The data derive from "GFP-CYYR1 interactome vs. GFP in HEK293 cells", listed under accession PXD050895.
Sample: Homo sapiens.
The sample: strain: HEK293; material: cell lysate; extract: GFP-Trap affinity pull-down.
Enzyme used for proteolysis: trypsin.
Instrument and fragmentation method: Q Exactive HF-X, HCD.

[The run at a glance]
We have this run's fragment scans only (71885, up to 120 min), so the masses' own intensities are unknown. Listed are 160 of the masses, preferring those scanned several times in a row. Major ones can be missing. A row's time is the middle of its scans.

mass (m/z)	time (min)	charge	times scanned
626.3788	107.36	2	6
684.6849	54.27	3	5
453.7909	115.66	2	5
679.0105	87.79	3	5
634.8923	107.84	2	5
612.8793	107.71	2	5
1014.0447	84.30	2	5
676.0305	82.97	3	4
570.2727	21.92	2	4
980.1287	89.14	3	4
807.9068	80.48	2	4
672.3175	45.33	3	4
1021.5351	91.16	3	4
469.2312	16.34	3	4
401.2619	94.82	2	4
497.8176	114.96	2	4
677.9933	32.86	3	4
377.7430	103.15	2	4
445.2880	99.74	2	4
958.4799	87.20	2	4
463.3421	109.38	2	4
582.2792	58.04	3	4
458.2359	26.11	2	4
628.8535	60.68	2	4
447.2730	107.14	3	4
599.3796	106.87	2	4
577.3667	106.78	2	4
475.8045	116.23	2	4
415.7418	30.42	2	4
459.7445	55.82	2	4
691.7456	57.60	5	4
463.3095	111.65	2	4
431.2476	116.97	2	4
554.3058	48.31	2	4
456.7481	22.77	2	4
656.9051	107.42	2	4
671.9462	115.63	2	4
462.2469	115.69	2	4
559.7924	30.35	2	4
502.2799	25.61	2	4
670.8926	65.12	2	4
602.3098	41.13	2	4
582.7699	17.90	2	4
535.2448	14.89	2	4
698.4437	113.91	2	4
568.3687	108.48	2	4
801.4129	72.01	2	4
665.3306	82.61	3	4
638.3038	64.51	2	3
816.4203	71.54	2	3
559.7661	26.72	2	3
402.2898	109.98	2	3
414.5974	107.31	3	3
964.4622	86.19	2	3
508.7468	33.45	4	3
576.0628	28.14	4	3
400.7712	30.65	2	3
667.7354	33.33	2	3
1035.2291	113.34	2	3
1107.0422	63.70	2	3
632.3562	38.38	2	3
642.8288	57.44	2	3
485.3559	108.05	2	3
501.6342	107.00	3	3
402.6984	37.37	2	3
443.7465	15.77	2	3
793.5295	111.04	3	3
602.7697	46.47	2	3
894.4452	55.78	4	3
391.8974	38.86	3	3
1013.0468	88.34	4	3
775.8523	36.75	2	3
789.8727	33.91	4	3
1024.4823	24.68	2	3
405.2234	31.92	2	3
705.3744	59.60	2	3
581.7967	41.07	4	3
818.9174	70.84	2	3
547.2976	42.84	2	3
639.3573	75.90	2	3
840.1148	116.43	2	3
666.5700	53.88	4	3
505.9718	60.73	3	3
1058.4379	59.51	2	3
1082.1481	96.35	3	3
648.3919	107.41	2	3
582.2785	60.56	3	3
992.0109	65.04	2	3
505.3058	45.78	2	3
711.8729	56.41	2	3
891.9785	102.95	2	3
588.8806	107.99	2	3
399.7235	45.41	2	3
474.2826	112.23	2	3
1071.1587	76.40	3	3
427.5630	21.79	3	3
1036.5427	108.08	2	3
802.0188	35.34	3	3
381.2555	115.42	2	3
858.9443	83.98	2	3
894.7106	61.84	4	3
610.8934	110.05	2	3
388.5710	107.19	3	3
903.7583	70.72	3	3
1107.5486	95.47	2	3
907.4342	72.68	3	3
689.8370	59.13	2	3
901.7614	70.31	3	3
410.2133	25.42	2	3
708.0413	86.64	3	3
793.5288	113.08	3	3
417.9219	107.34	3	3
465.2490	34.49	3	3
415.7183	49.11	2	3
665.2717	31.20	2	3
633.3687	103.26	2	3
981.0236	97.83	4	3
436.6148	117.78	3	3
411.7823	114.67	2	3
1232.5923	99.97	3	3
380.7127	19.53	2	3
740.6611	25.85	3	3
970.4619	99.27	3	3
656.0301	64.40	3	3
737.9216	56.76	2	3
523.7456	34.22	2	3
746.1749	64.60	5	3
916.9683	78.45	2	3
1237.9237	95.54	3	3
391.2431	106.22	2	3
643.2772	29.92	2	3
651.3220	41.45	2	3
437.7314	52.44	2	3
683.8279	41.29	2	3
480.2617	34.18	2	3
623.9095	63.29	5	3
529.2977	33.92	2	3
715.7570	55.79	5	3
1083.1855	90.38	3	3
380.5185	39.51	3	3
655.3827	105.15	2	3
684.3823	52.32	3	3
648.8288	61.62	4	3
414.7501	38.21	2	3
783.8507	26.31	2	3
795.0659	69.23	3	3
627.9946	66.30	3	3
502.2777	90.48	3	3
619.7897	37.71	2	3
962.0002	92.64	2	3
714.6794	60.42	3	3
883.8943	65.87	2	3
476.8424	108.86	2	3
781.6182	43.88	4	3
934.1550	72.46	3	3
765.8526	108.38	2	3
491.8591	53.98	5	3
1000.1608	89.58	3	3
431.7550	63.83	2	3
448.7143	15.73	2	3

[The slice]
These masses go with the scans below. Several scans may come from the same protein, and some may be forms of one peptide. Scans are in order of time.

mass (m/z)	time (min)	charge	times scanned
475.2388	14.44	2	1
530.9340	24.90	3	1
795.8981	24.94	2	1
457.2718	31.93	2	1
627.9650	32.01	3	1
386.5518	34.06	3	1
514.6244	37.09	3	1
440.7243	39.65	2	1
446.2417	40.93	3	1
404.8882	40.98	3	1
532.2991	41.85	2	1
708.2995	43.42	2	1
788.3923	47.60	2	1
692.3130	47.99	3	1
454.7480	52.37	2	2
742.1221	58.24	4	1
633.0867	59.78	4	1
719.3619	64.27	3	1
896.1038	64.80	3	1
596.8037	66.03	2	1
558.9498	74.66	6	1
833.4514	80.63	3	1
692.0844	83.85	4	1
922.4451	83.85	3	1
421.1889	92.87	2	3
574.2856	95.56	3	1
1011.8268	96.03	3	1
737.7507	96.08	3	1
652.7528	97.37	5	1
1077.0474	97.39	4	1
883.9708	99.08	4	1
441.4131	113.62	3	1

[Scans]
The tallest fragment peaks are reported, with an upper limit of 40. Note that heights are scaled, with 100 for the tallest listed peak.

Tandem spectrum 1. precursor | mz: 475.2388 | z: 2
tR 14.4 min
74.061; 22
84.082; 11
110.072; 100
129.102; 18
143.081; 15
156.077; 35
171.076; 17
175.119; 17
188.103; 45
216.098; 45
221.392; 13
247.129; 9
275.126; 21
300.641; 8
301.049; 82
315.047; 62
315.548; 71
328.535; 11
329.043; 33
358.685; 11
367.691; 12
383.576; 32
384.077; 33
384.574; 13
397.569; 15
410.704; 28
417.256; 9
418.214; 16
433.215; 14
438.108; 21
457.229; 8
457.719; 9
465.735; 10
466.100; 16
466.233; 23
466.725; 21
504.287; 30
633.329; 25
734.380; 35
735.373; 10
Peptide candidates:
- NTTESGGRK [high, 99%]
From: Cysteine-rich PDZ-binding protein (CRIPT, Q9P021)
Peak identities:
- 74.061: imm T
- 84.082: imm K-NH3
- 129.102: y1-H2O
- 188.103: a2
- 216.098: b2
- 358.685: y7-H2O 2+
- 367.691: y7 2+
- 417.256: y4
- 418.214: y8 2+
- 466.233: prec-H2O 2+
- 466.725: prec-NH3 2+
- 504.287: y5
- 633.329: y6
- 734.380: y7

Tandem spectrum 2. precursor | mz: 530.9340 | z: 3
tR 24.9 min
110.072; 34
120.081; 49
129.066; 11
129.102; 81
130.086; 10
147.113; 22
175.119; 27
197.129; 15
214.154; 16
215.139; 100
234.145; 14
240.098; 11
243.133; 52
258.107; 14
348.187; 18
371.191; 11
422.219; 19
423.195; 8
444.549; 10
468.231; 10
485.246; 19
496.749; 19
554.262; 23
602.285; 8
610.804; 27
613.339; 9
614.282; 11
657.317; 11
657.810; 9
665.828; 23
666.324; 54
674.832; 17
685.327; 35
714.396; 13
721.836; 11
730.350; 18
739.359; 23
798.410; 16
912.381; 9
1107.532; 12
Peptide candidates:
- LEQIDGHIAEHNSK [high, 99%]
From: Structural maintenance of chromosomes protein 4 (SMC4, Q9NTJ3)
Peak identities:
- 110.072: imm H
- 129.102: y1-H2O
- 130.086: y1-NH3
- 147.113: y1
- 215.139: a2
- 234.145: y2
- 240.098: internal-EQ-H2O
- 243.133: b2
- 258.107: internal-EQ
- 348.187: y3
- 371.191: b3
- 485.246: y4
- 496.749: y9 2+
- 554.262: y10 2+
- 602.285: y11-NH3 2+
- 610.804: y11 2+
- 665.828: y12-H2O 2+
- 666.324: y12-NH3 2+
- 674.832: y12 2+
- 685.327: y6
- 730.350: y13-H2O 2+
- 739.359: y13 2+
- 798.410: y7

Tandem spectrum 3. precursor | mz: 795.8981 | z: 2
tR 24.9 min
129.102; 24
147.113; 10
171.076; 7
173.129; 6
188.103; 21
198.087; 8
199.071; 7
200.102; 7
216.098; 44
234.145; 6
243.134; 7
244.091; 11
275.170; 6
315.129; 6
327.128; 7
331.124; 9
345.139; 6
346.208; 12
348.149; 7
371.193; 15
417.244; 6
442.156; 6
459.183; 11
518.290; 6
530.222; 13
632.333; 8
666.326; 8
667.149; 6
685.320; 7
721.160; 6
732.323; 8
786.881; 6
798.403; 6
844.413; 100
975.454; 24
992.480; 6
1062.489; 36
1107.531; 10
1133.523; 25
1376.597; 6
The same neutral mass as scan 2, at another charge and at about the same time. The peaks in common include scan 2's b2, b3, y1, y2, y6 and y7.
Peptide candidates:
- LEQIDGHIAEHNSK [high, 99%]
From: Structural maintenance of chromosomes protein 4 (SMC4, Q9NTJ3)
Peak identities:
- 129.102: y1-H2O
- 147.113: y1
- 234.145: y2
- 243.134: b2
- 371.193: b3
- 666.326: y12-NH3 2+
- 685.320: y6
- 786.881: prec-H2O 2+
- 798.403: y7
- 975.454: y9-NH3
- 992.480: y9
- 1107.531: y10

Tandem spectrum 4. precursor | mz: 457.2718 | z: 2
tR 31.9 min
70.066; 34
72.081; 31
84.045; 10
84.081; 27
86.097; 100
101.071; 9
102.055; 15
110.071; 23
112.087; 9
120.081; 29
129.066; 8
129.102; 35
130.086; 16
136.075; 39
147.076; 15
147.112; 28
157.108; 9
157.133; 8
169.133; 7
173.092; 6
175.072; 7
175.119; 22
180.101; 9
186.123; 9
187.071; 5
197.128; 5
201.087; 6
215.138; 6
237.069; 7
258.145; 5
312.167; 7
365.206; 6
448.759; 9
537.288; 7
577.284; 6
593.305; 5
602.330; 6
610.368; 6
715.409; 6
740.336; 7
Peptide candidates:
- RFPLAPGR [fairly high, 90%]
From: 2-(3-amino-3-carboxypropyl)histidine synthase subunit 2 (DPH2, Q9BQC3)
Peak identities:
- 70.066: imm P
- 86.097: imm L/I
- 112.087: imm R-NH3
- 120.081: imm F
- 157.108: y1-H2O
- 175.119: y1
- 312.167: y3-NH3
- 448.759: prec-NH3 2+
- 610.368: y6

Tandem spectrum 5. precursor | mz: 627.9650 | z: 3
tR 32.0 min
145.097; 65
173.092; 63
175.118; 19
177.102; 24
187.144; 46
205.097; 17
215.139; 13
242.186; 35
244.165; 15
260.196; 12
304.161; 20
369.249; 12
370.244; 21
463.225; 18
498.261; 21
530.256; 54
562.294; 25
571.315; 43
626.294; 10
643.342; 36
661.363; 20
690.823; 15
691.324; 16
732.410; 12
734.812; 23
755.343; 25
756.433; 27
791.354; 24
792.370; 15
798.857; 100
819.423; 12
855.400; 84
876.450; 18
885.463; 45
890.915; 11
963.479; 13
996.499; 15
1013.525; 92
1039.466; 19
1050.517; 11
Peptide candidates:
- TALSEEEEEEREFRK [fairly high, 90%]
From: Midasin (MDN1, Q9NU22)
Peak identities:
- 145.097: a2
- 173.092: b2
- 562.294: y4-NH3
- 626.294: y9 2+
- 690.823: y10 2+
- 691.324: y10 2+ isotope
- 755.343: y11 2+
- 798.857: y12 2+
- 855.400: y13 2+
- 890.915: y14 2+

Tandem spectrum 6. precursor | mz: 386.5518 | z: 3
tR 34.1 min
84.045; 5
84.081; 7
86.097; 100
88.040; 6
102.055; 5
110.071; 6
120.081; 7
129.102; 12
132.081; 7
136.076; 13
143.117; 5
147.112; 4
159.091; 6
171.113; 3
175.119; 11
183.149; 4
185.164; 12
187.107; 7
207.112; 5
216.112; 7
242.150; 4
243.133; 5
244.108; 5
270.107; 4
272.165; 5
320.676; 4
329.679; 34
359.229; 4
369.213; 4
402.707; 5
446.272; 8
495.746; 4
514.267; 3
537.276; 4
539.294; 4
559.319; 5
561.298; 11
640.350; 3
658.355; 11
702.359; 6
Peptide candidates:
- IQYLNHITR [low, 45%]
From: E3 ubiquitin-protein ligase SMURF2 (SMURF2, Q9HAU4), if the peptide is right
Peak identities:
- 84.045: imm Q-NH3
- 86.097: imm L/I
- 110.071: imm H
- 136.076: imm Y
- 175.119: y1
- 242.150: b2
- 320.676: y5 2+
- 514.267: y8-NH3 2+
- 640.350: y5

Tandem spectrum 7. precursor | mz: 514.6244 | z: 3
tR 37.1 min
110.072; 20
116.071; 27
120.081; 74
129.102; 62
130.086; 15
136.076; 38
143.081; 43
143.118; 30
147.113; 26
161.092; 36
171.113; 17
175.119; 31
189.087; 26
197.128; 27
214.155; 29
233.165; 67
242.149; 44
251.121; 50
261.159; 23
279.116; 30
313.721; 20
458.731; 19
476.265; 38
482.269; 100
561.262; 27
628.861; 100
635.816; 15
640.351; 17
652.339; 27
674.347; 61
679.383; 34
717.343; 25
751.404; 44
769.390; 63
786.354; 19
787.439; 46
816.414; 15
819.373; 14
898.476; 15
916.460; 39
Peptide candidates:
- KGIVQSIVGQGYHR [low, 60%]
- LGKKVEAPETNIDK [very low, 15%]
The evidence is split between these peptides.
From: CCR4-NOT transcription complex subunit 10 (CNOT10, Q9H9A5), if the peptide is right
Peak identities, assuming the first:
- 110.072: imm H
- 136.076: imm Y
- 175.119: y1
- 717.343: y6
- 816.414: y7

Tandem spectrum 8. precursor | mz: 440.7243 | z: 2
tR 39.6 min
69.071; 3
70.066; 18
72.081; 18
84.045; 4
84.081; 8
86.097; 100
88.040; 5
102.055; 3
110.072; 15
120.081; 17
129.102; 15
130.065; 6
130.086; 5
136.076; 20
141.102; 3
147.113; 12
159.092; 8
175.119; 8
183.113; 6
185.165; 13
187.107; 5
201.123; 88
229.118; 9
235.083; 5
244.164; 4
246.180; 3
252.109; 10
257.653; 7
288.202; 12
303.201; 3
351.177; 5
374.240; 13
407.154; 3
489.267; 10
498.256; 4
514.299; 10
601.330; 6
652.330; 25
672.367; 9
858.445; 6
Peptide candidates:
- DLYDAGVK [high, 99%]
From: Annexin A2 (ANXA2, P07355) (or a close relative)
Peak identities:
- 72.081: imm V
- 84.081: imm K-NH3
- 86.097: imm L/I
- 88.040: a1
- 129.102: y1-H2O
- 130.086: y1-NH3
- 136.076: imm Y
- 147.113: y1
- 201.123: a2
- 229.118: b2
- 246.180: y2
- 303.201: y3
- 374.240: y4
- 407.154: internal-YDAG
- 489.267: y5
- 652.330: y6
Apparently also in the isolation window: IVNHWASPELR [z=3] - y1 175.119, y2 288.202, y4 514.299, y5 601.330, y6 672.367, y7 858.445

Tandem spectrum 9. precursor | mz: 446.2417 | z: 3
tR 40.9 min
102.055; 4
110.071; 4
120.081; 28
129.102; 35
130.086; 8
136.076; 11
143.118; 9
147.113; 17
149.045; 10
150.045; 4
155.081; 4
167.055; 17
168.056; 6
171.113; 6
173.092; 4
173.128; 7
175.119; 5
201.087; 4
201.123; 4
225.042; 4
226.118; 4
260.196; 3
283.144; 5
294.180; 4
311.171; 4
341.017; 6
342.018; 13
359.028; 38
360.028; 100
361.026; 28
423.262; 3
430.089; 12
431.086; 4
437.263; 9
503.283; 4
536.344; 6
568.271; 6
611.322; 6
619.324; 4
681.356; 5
Peptide candidates:
- VAELDKITYER [fairly high, 90%]
From: Structural maintenance of chromosomes protein 4 (SMC4, Q9NTJ3)
Peak identities:
- 102.055: imm E
- 136.076: imm Y
- 143.118: a2
- 171.113: b2
- 175.119: y1
- 568.271: y4
- 619.324: y10 2+
- 681.356: y5

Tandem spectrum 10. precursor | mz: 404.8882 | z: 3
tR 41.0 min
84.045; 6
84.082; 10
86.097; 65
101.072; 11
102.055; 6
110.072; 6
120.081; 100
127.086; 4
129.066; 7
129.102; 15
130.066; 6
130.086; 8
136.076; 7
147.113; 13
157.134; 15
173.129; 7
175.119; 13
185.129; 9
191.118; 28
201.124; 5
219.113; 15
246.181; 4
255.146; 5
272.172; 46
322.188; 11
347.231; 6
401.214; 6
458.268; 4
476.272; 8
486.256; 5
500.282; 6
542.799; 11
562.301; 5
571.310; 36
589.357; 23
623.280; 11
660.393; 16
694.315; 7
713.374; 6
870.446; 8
Peptide candidates:
- AGIRWEVEPR [high, 99%]
From: Protein-lysine N-methyltransferase EEF2KMT (EEF2KMT, Q96G04)
Peak identities:
- 84.045: imm E-H2O
- 86.097: imm L/I
- 101.072: a2
- 102.055: imm E
- 129.066: b2
- 175.119: y1
- 191.118: b4-NH3 2+
- 255.146: y2-NH3
- 272.172: y2
- 401.214: y3
- 486.256: y7 2+
- 500.282: y4
- 542.799: y8 2+
- 562.301: y9-H2O 2+
- 571.310: y9 2+
- 713.374: b6
Apparently also in the isolation window: FAIETVK [z=2] - y1 147.113, b2 219.113, y2 246.181, y3 347.231, y4 476.272, y5 589.357, y6 660.393

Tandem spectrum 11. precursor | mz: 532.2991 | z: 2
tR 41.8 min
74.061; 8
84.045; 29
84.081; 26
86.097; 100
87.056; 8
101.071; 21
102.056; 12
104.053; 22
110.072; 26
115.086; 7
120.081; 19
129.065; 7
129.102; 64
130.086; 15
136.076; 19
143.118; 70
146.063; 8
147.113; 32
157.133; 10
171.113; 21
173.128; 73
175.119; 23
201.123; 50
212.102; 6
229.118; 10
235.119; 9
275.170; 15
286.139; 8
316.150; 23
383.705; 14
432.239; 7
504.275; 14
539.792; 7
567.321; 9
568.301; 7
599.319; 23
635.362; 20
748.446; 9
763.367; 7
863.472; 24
Peptide candidates:
- SLDINAFRK [high, 99%]
From: Stromal membrane-associated protein 2 (SMAP2, Q8WU79)
Peak identities:
- 84.081: imm K-NH3
- 86.097: imm L/I
- 87.056: imm N
- 120.081: imm F
- 129.102: y1-H2O
- 130.086: y1-NH3
- 147.113: y1
- 173.128: a2
- 201.123: b2
- 229.118: internal-LD
- 316.150: b3
- 432.239: y7 2+
- 635.362: y5
- 748.446: y6
- 863.472: y7

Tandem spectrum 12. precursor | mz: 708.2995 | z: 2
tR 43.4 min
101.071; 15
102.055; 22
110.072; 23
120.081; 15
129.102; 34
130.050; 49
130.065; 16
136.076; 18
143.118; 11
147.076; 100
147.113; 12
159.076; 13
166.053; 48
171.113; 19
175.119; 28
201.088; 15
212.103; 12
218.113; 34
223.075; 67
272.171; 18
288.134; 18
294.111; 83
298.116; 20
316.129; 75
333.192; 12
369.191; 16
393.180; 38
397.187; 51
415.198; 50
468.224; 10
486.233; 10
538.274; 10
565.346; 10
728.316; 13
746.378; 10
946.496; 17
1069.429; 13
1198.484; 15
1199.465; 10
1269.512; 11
Peptide candidates:
- LTWHSCPEDEAQ [fairly high, 90%]
From: Chromobox protein homolog 3 (CBX3, Q13185)
Peak identities:
- 101.071: imm Q
- 102.055: imm E
- 110.072: imm H
- 130.050: y1-NH3
- 147.076: y1
- 201.088: y2-NH3
- 218.113: y2
- 538.274: b4
- 728.316: b6
- 1069.429: b9
- 1198.484: b10
- 1269.512: b11

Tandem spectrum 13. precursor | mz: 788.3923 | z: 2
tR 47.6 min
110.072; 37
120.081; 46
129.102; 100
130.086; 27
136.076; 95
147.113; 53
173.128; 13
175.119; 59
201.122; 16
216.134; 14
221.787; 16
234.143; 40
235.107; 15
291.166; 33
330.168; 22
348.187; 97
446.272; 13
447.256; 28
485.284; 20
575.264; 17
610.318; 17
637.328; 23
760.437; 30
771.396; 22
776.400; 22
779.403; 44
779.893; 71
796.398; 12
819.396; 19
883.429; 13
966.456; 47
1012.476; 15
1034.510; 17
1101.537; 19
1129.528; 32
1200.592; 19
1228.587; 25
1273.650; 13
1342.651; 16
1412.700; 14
Peptide candidates:
- RLEEYGAFYVGGSK [high, 99%]
From: 2-(3-amino-3-carboxypropyl)histidine synthase subunit 2 (DPH2, Q9BQC3)
Peak identities:
- 120.081: imm F
- 129.102: y1-H2O
- 130.086: y1-NH3
- 136.076: imm Y
- 147.113: y1
- 216.134: y2-H2O
- 234.143: y2
- 291.166: y3
- 348.187: y4
- 447.256: y5
- 610.318: y6
- 819.396: b7
- 966.456: b8
- 1101.537: a9
- 1129.528: b9
- 1228.587: b10
- 1342.651: b12

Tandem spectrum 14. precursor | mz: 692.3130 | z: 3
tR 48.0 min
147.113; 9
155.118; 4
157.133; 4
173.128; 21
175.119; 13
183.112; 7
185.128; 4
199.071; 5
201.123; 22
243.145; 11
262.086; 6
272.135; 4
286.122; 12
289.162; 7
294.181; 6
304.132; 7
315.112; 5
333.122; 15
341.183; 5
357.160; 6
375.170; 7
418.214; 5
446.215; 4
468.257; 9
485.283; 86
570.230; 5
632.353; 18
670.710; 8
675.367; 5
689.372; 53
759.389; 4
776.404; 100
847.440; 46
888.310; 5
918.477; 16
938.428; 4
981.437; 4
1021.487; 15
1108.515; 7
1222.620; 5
Peptide candidates:
- TDADAPPPPEDWEEHVNR [low, 40%]
From: KAT8 regulatory NSL complex subunit 3 (KANSL3, Q9P2N6), if the peptide is right
Peak identities:
- 175.119: y1
- 199.071: b2-H2O
- 272.135: y2-NH3
- 289.162: y2

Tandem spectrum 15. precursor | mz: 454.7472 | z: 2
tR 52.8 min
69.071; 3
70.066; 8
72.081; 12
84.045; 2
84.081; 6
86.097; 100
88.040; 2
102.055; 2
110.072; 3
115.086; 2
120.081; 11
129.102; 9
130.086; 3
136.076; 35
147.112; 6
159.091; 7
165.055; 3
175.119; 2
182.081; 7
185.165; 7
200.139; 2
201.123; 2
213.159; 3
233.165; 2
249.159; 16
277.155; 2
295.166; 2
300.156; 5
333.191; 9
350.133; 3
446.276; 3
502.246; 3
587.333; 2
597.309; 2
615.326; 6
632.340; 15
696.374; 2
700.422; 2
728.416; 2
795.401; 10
Peptide candidates:
- IYGELWK [high, 99%]
From: Protein MEMO1 (MEMO1, Q9Y316)
Peak identities:
- 84.045: imm E-H2O
- 84.081: imm K-NH3
- 86.097: imm L/I
- 102.055: imm E
- 129.102: y1-H2O
- 130.086: y1-NH3
- 136.076: imm Y
- 147.112: y1
- 159.091: imm W
- 249.159: a2
- 277.155: b2
- 300.156: internal-GEL
- 333.191: y2
- 350.133: internal-YGE
- 446.276: y3
- 632.340: y5
- 795.401: y6

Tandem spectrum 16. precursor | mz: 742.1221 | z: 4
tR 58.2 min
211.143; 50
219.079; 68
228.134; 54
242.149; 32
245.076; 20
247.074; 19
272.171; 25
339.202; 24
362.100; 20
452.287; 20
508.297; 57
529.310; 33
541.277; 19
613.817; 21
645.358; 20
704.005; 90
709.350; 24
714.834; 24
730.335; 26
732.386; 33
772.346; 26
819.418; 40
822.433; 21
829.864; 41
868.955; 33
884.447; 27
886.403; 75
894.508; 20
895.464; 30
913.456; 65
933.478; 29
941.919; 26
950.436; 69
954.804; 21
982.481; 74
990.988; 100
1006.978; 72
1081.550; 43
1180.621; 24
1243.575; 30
Peptide candidates:
- NLSSQLQTGRDLEDEVVVSYSHPHVR [fairly high, 90%]
From: Midasin (MDN1, Q9NU22)
Peak identities:
- 228.134: b2
- 508.297: y4
- 541.277: y9 2+
- 645.358: y5
- 732.386: y6
- 884.447: y23 3+
- 913.456: y24 3+
- 982.481: y8
- 1081.550: y9
- 1180.621: y10

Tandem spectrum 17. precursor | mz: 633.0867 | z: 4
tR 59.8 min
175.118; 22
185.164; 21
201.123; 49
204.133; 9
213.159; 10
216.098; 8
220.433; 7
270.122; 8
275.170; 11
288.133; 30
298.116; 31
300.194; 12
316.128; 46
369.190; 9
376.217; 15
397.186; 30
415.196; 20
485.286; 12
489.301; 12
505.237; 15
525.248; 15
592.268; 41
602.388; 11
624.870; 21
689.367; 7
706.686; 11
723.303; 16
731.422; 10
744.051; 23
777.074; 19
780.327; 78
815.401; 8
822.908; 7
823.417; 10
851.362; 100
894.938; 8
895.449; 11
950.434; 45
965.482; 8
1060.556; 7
Peptide candidates:
- SLVLAEKGSPEDKDSEIELLTAGK [fairly high, 90%]
From: Midasin (MDN1, Q9NU22)
Peak identities:
- 201.123: b2
- 204.133: y2
- 275.170: y3
- 300.194: b3
- 376.217: y4
- 489.301: y5
- 602.388: y6
- 731.422: y7
- 744.051: y21 3+
- 777.074: y22 3+
- 822.908: y15 2+
- 823.417: y15 2+ isotope
- 894.938: y17 2+

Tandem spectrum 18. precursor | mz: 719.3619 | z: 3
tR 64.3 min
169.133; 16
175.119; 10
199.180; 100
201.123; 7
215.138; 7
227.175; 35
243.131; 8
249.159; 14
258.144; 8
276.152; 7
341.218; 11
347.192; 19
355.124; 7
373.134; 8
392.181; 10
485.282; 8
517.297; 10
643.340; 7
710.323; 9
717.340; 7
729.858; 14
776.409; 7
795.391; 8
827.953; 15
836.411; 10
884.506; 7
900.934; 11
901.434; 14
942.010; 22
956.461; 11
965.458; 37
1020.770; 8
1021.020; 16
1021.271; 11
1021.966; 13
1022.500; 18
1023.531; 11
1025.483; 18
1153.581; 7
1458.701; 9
Peptide candidates:
- LLEENVSAFKTEYDAVAEK [high, 99%]
From: Structural maintenance of chromosomes protein 4 (SMC4, Q9NTJ3)
Peak identities:
- 199.180: a2
- 215.138: internal-LE-CO
- 227.175: b2
- 243.131: internal-LE
- 258.144: y2-H2O
- 276.152: y2
- 347.192: y3
- 355.124: internal-EEN-H2O
- 373.134: internal-EEN
- 517.297: y5
- 729.858: y13 2+
- 795.391: y7
- 836.411: y15 2+
- 900.934: y16 2+
- 901.434: y16 2+ isotope
- 956.461: y17-H2O 2+
- 965.458: y17 2+
- 1025.483: y9
- 1153.581: y10
- 1458.701: y13

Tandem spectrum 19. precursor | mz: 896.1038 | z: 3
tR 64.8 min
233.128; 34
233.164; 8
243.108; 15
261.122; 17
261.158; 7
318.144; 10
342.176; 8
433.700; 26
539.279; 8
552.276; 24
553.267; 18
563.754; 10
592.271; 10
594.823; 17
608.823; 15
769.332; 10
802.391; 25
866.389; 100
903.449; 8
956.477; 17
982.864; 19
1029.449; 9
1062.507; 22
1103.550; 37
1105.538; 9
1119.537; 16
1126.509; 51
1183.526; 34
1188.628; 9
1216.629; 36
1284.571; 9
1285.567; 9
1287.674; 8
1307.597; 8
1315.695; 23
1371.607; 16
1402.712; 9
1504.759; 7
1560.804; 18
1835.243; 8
Peptide candidates:
- GLGSNERLEFIVSTGPYPSESAM[Oxidation]TK [fairly high, 90%]
From: Protein-glutamine gamma-glutamyltransferase E (TGM3, Q08188)
Peak identities:
- 233.128: internal-PY-CO
- 233.164: internal-FI-CO
- 261.122: internal-PY
- 261.158: internal-FI
- 318.144: internal-GPY
- 433.700: y8 2+
- 552.276: b10 2+
- 553.267: y5
- 563.754: y10 2+
- 592.271: y11 2+
- 608.823: b11 2+
- 769.332: y7
- 802.391: y8-CH4SO
- 866.389: y8
- 956.477: b9
- 1029.449: y9
- 1062.507: y10-CH4SO
- 1103.550: b10
- 1126.509: y10
- 1183.526: y11
- 1188.628: a11
- 1216.629: b11
- 1284.571: y12
- 1285.567: y12 isotope
- 1315.695: b12
- 1371.607: y13
- 1402.712: b13
- 1560.804: b15

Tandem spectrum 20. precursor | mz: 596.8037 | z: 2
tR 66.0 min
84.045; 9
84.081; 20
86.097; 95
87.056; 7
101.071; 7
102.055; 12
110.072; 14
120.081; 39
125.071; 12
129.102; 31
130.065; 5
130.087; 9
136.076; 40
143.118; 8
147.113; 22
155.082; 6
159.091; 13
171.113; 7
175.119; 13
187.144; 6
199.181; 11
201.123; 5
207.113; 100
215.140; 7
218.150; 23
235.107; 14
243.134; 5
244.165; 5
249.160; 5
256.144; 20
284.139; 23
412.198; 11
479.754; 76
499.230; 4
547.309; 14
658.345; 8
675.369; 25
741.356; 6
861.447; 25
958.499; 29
Peptide candidates:
- SFPWQSLEAK [high, 99%]
From: Protein-lysine N-methyltransferase EEF2KMT (EEF2KMT, Q96G04) (or a close relative)
Peak identities:
- 84.045: imm E-H2O
- 84.081: imm K-NH3
- 86.097: imm L/I
- 101.071: imm Q
- 102.055: imm E
- 120.081: imm F
- 129.102: y1-H2O
- 130.087: y1-NH3
- 147.113: y1
- 159.091: imm W
- 201.123: y2-NH3
- 207.113: a2
- 215.140: internal-LE-CO
- 218.150: y2
- 235.107: b2
- 243.134: internal-LE
- 256.144: internal-PW-CO
- 284.139: internal-PW
- 412.198: internal-PWQ
- 479.754: y8 2+
- 499.230: internal-PWQS
- 547.309: y5
- 658.345: y6-NH3
- 675.369: y6
- 741.356: internal-PWQSLE
- 861.447: y7
- 958.499: y8

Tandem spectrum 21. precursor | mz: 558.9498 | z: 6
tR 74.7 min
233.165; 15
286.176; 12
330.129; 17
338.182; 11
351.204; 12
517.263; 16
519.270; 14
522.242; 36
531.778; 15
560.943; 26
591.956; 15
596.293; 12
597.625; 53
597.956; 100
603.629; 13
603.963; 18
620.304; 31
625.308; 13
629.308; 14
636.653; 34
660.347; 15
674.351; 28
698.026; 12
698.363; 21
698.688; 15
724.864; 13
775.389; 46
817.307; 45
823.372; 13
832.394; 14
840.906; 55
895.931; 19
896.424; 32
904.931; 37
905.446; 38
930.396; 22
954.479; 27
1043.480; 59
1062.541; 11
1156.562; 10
Peptide candidates:
- IISHFSQDDLTALVQMTEKEHGDRVFFGK [fairly high, 90%]
From: Activating signal cointegrator 1 complex subunit 3 (ASCC3, Q8N3C0)
Peak identities:
- 286.176: internal-LTA
- 338.182: internal-ISH
- 351.204: y3
- 517.263: y13 3+
- 522.242: b9 2+
- 531.778: y9 2+
- 560.943: y14 3+
- 596.293: y10 2+
- 603.629: y15 3+
- 603.963: y15 3+ isotope
- 620.304: b11-H2O 2+
- 629.308: b11 2+
- 636.653: y16 3+
- 660.347: y11 2+
- 674.351: y17 3+
- 698.026: y18 3+
- 698.363: y18 3+ isotope
- 724.864: y12 2+
- 775.389: y13 2+
- 832.394: y14-NH3 2+
- 840.906: y14 2+
- 895.931: y15-H2O 2+
- 896.424: y15-NH3 2+
- 904.931: y15 2+
- 954.479: y16 2+
- 1043.480: b9
- 1062.541: y9
- 1156.562: b10

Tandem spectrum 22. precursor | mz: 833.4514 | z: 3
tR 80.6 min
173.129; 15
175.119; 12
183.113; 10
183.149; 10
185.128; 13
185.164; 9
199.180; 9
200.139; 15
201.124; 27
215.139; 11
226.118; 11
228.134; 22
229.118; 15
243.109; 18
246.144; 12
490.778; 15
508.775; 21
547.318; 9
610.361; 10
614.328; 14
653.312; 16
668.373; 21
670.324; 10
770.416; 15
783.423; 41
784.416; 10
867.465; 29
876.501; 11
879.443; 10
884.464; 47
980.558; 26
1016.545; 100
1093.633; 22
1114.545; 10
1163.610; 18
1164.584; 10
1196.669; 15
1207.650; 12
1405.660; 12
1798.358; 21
Peptide candidates:
- LSQERPGVLLNQFPCENLLTVK [fairly high, 90%]
From: Tubulin--tyrosine ligase-like protein 12 (TTLL12, Q14166)
Peak identities:
- 173.129: a2
- 183.113: b2-H2O
- 200.139: internal-LN-CO
- 201.124: b2
- 215.139: internal-LT
- 228.134: internal-LN
- 243.109: internal-NQ
- 490.778: b9 2+
- 508.775: y9 2+
- 547.318: b10 2+
- 614.328: b5
- 668.373: b12 2+
- 670.324: internal-PCENLL
- 867.465: b8
- 980.558: b9
- 1016.545: y9
- 1093.633: b10
- 1163.610: y10

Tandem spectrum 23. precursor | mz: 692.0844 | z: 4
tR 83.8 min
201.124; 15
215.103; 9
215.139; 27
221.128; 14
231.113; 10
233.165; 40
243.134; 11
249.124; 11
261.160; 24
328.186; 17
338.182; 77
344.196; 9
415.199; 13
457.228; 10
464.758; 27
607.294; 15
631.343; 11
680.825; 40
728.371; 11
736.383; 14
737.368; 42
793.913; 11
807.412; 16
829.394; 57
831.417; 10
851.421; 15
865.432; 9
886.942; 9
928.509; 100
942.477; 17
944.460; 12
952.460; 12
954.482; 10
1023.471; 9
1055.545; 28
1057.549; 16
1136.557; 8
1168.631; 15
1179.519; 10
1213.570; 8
Peptide candidates:
- FTLTQSEADADILFNFSHFKDYR [high, 99%]
From: Tubulin--tyrosine ligase-like protein 12 (TTLL12, Q14166)
Peak identities:
- 221.128: a2
- 231.113: b2-H2O
- 249.124: b2
- 338.182: y2
- 344.196: b3-H2O
- 607.294: y9 2+
- 680.825: y10 2+
- 728.371: y5
- 737.368: y11 2+
- 793.913: y12 2+
- 851.421: y13 2+
- 865.432: y6
- 886.942: y14 2+
- 944.460: y15 2+
- 952.460: y7
- 1179.519: b11
- 1213.570: y9

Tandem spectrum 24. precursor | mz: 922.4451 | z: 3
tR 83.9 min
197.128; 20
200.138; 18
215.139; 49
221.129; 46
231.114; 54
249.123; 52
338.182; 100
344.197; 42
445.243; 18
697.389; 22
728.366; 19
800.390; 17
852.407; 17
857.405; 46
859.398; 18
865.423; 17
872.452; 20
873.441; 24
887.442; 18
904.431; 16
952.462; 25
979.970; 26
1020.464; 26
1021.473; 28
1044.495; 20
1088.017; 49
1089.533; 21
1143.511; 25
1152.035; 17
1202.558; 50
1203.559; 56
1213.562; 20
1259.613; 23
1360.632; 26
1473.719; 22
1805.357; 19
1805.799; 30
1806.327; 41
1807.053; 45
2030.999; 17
Same neutral mass as scan 23, at another charge and at about the same time. The peaks in common include that scan's b2, y2, y5, y6, y7 and y9.
Peptide candidates:
- FTLTQSEADADILFNFSHFKDYR [high, 99%]
From: Tubulin--tyrosine ligase-like protein 12 (TTLL12, Q14166)
Peak identities:
- 197.128: internal-TL-H2O
- 215.139: internal-TL
- 221.129: a2
- 231.114: b2-H2O
- 249.123: b2
- 338.182: y2
- 344.197: b3-H2O
- 445.243: b4-H2O
- 728.366: y5
- 865.423: y6
- 952.462: y7
- 979.970: y16 2+
- 1044.495: y17 2+
- 1088.017: y18 2+
- 1143.511: y19-NH3 2+
- 1152.035: y19 2+
- 1202.558: y20 2+
- 1213.562: y9
- 1360.632: y10
- 1473.719: y11

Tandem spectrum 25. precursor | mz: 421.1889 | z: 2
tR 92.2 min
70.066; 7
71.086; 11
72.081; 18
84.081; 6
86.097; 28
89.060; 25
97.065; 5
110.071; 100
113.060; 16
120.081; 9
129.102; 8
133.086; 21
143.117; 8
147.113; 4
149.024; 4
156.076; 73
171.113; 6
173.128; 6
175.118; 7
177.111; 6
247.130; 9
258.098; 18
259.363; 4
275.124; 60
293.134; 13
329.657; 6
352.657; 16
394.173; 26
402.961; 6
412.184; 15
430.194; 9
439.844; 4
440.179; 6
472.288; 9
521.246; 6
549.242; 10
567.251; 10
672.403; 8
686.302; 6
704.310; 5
Peptide candidates: unidentified

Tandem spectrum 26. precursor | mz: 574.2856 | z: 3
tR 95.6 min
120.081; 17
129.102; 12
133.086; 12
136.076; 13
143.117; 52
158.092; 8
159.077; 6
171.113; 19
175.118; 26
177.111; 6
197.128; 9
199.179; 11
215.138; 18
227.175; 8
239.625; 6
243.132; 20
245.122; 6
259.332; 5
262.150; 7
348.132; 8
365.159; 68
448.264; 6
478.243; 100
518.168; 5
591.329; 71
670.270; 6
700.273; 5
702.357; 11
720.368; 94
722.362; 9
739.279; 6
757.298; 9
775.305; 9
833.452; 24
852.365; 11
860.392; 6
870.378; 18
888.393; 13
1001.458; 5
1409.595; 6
Peptide candidates:
- GLGTDEDSLIEIICSR [high, 99%]
From: Annexin A2 (ANXA2, P07355) (or a close relative)
Peak identities:
- 143.117: a2
- 158.092: y1-NH3
- 159.077: internal-GT
- 171.113: b2
- 175.118: y1
- 199.179: internal-LI-CO
- 215.138: internal-IE-CO
- 227.175: internal-LI
- 239.625: y4 2+
- 243.132: internal-IE
- 245.122: y2-NH3
- 262.150: y2
- 348.132: y3-NH3
- 365.159: y3
- 478.243: y4
- 591.329: y5
- 670.270: b7-H2O
- 702.357: y6-H2O
- 720.368: y6
- 757.298: b8-H2O
- 775.305: b8
- 833.452: y7
- 860.392: a9
- 870.378: b9-H2O
- 888.393: b9

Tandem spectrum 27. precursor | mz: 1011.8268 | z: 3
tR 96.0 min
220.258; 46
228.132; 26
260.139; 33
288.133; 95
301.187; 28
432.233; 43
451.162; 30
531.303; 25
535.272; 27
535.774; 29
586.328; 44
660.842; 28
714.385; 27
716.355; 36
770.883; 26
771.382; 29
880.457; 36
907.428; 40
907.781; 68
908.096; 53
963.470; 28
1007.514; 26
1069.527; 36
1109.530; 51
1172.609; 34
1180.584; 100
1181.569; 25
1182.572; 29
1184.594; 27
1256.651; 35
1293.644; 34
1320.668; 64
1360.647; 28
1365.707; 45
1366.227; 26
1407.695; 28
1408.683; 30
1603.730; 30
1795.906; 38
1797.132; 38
Peptide candidates:
- LAEPTEKEYDWLQHLANDGYMLLAGR [low, 60%]
From: Midasin (MDN1, Q9NU22), if the peptide is right
Peak identities:
- 770.883: y14-H2O 2+
- 771.382: y14-NH3 2+
- 880.457: y8
- 907.428: y23 3+
- 1109.530: y10
- 1180.584: y11
- 1293.644: y12
- 1360.647: y23 2+
- 1603.730: b13

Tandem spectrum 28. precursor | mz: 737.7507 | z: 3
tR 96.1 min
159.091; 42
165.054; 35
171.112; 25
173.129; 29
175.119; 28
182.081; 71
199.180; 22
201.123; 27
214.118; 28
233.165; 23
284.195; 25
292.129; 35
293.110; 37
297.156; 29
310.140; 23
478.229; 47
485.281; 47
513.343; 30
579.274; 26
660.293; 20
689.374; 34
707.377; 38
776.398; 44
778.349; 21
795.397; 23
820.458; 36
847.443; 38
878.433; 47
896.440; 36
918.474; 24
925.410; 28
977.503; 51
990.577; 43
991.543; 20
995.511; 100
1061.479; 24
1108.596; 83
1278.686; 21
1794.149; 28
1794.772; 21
Peptide candidates:
- SALSGHLETVILGLLKTPAQY [high, 98%]
From: Annexin A2 (ANXA2, P07355) (or a close relative)
Peak identities:
- 171.112: internal-LG
- 173.129: internal-LS-CO
- 182.081: y1
- 201.123: internal-LS
- 284.195: internal-ILG
- 292.129: y2-H2O
- 293.110: y2-NH3
- 297.156: internal-PAQ
- 310.140: y2
- 478.229: y4
- 579.274: y5
- 707.377: y6
- 795.397: b8
- 820.458: y7
- 878.433: b9-H2O
- 896.440: b9
- 977.503: b10-H2O
- 995.511: b10
- 1108.596: b11
- 1278.686: b13

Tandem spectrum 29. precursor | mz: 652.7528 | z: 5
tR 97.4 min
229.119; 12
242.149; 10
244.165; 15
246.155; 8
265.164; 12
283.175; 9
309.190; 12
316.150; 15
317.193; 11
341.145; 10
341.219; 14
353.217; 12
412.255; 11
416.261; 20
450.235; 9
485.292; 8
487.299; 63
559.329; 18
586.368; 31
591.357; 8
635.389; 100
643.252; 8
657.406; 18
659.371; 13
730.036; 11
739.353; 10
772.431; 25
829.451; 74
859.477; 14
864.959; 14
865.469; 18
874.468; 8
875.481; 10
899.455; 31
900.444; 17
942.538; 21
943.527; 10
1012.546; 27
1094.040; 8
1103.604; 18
Peptide candidates:
- VAGFVRDLGCERVALQFPDQLLGDAVAVAAR as its M+3 isotope [fairly high, 90%]
From: 2-(3-amino-3-carboxypropyl)histidine synthase subunit 2 (DPH2, Q9BQC3)
Peak identities:
- 242.149: internal-AVA
- 246.155: y2
- 317.193: y3
- 341.145: internal-PDQ
- 341.219: internal-AVAV
- 412.255: internal-VALQ
- 416.261: y4
- 487.299: y5
- 586.368: y6
- 657.406: y7
- 772.431: y8
- 829.451: y9
- 942.538: y10

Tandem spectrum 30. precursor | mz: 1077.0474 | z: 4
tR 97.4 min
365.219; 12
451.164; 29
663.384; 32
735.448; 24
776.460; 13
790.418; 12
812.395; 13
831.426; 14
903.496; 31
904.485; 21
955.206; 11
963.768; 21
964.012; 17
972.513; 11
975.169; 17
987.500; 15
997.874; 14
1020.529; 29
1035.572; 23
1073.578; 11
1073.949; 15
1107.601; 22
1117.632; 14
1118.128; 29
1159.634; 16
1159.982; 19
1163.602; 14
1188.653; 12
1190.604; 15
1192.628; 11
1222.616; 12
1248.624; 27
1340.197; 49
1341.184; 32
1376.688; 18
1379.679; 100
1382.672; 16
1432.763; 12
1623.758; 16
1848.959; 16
Peptide candidates:
- LYEEVRIPYSEPM[Oxidation]PLSFEEKPVYIQDLDEIGQLAFK as its M+3 isotope [fairly high, 90%]
From: Activating signal cointegrator 1 complex subunit 3 (ASCC3, Q8N3C0)
Peak identities:
- 365.219: y3
- 663.384: y6
- 776.460: y7
- 790.418: b6
- 812.395: b13 2+
- 903.496: b7
- 975.169: y25 3+
- 1020.529: y9
- 1163.602: b9
- 1248.624: y11
- 1340.197: y23 2+
- 1376.688: y12
- 1379.679: b11
- 1623.758: b13
- 1848.959: y16

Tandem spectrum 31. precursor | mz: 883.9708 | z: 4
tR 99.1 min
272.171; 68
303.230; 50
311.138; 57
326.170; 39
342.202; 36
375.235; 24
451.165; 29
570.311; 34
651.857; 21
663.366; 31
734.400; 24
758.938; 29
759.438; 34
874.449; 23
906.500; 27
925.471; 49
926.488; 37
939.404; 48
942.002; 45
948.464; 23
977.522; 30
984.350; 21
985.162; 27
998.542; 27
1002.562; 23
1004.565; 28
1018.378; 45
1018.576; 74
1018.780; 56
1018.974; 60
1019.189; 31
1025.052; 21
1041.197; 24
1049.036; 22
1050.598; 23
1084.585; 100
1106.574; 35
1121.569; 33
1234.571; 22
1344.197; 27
Peptide candidates:
- KFLYEPFPVESSLLGVLSDHLNAEIAGGTITSK [low, 60%]
From: Activating signal cointegrator 1 complex subunit 3 (ASCC3, Q8N3C0), if the peptide is right
Peak identities:
- 663.366: y7
- 734.400: y8
- 925.471: b7
- 942.002: y19 2+
- 998.542: y20 2+
- 1121.569: b20-NH3 2+

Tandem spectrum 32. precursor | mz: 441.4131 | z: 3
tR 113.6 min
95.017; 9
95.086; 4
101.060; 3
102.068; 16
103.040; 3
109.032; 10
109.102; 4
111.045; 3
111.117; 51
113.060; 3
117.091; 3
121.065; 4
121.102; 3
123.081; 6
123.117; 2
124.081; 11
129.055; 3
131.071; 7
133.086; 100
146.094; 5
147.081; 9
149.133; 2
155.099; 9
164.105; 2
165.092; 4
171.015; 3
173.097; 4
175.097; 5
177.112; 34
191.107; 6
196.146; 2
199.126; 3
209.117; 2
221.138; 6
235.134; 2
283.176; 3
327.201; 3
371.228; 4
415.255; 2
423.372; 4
Peptide candidates: not identified

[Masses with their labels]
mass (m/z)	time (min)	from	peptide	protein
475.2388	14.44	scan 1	NTTESGGRK	CRIPT
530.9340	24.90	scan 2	LEQIDGHIAEHNSK	SMC4
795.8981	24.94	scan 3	LEQIDGHIAEHNSK	SMC4
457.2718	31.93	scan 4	RFPLAPGR	DPH2
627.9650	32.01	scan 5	TALSEEEEEEREFRK	MDN1
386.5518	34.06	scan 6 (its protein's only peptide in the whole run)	IQYLNHITR (only a guess)	SMURF2, if the peptide is right (rests on one peptide)
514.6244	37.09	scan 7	KGIVQSIVGQGYHR (uncertain)	CNOT10, if the peptide is right
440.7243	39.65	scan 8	DLYDAGVK	ANXA2 (or a close relative)
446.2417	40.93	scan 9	VAELDKITYER	SMC4
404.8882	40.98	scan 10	AGIRWEVEPR	EEF2KMT
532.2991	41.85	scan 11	SLDINAFRK	SMAP2
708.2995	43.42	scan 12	LTWHSCPEDEAQ	CBX3
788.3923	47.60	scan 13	RLEEYGAFYVGGSK	DPH2
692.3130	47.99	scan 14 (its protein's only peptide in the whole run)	TDADAPPPPEDWEEHVNR (only a guess)	KANSL3, if the peptide is right (rests on one peptide)
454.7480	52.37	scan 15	IYGELWK	MEMO1
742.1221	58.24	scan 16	NLSSQLQTGRDLEDEVVVSYSHPHVR	MDN1
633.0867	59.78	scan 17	SLVLAEKGSPEDKDSEIELLTAGK	MDN1
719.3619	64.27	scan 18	LLEENVSAFKTEYDAVAEK	SMC4
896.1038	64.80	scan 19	GLGSNERLEFIVSTGPYPSESAM[Oxidation]TK	TGM3
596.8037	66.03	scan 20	SFPWQSLEAK	EEF2KMT (or a close relative)
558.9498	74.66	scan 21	IISHFSQDDLTALVQMTEKEHGDRVFFGK	ASCC3
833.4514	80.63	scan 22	LSQERPGVLLNQFPCENLLTVK	TTLL12
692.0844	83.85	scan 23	FTLTQSEADADILFNFSHFKDYR	TTLL12
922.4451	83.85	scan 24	FTLTQSEADADILFNFSHFKDYR	TTLL12
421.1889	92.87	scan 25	unlabelled	-
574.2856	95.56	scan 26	GLGTDEDSLIEIICSR	ANXA2 (or a close relative)
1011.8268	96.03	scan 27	LAEPTEKEYDWLQHLANDGYMLLAGR (uncertain)	MDN1, if the peptide is right
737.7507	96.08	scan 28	SALSGHLETVILGLLKTPAQY	ANXA2 (or a close relative)
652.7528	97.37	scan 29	VAGFVRDLGCERVALQFPDQLLGDAVAVAAR as its M+3 isotope	DPH2
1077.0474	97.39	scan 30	LYEEVRIPYSEPM[Oxidation]PLSFEEKPVYIQDLDEIGQLAFK as its M+3 isotope	ASCC3
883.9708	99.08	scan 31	KFLYEPFPVESSLLGVLSDHLNAEIAGGTITSK (uncertain)	ASCC3, if the peptide is right
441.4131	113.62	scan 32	unlabelled	-

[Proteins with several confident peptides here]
- Scans 2, 3, 9 and 18: 3 peptides of Structural maintenance of chromosomes protein 4 (SMC4, Q9NTJ3). These scans cover residues 858-876, 1018-1031 and 1107-1117 of its 1288 residues.
- Scans 4, 13 and 29: 3 peptides of 2-(3-amino-3-carboxypropyl)histidine synthase subunit 2 (DPH2, Q9BQC3). These scans cover residues 38-68 and 202-223 of its 489 residues.
- Scans 5, 16 and 17: 3 peptides of Midasin (MDN1, Q9NU22). These scans cover residues 1490-1513, 3269-3294 and 3562-3576 of its 5596 residues. Scan 27 may belong here too.
- Scans 8, 26 and 28: 3 peptides of Annexin A2 (ANXA2, P07355). These scans cover residues 89-109, 120-135 and 197-204 of its 339 residues. Each could also come from a close relative.
- Scans 10 and 20: 2 peptides of Protein-lysine N-methyltransferase EEF2KMT (EEF2KMT, Q96G04). These scans cover residues 28-37 and 300-309 of its 330 residues. 1 of the peptides could also come from a close relative.
- Scans 21 and 30: 2 peptides of Activating signal cointegrator 1 complex subunit 3 (ASCC3, Q8N3C0). These scans cover residues 137-165 and 437-472 of its 2202 residues. Scan 31 may belong here too.
- Scans 22, 23 and 24: 2 peptides of Tubulin--tyrosine ligase-like protein 12 (TTLL12, Q14166). These scans cover residues 323-345 and 347-368 of its 644 residues.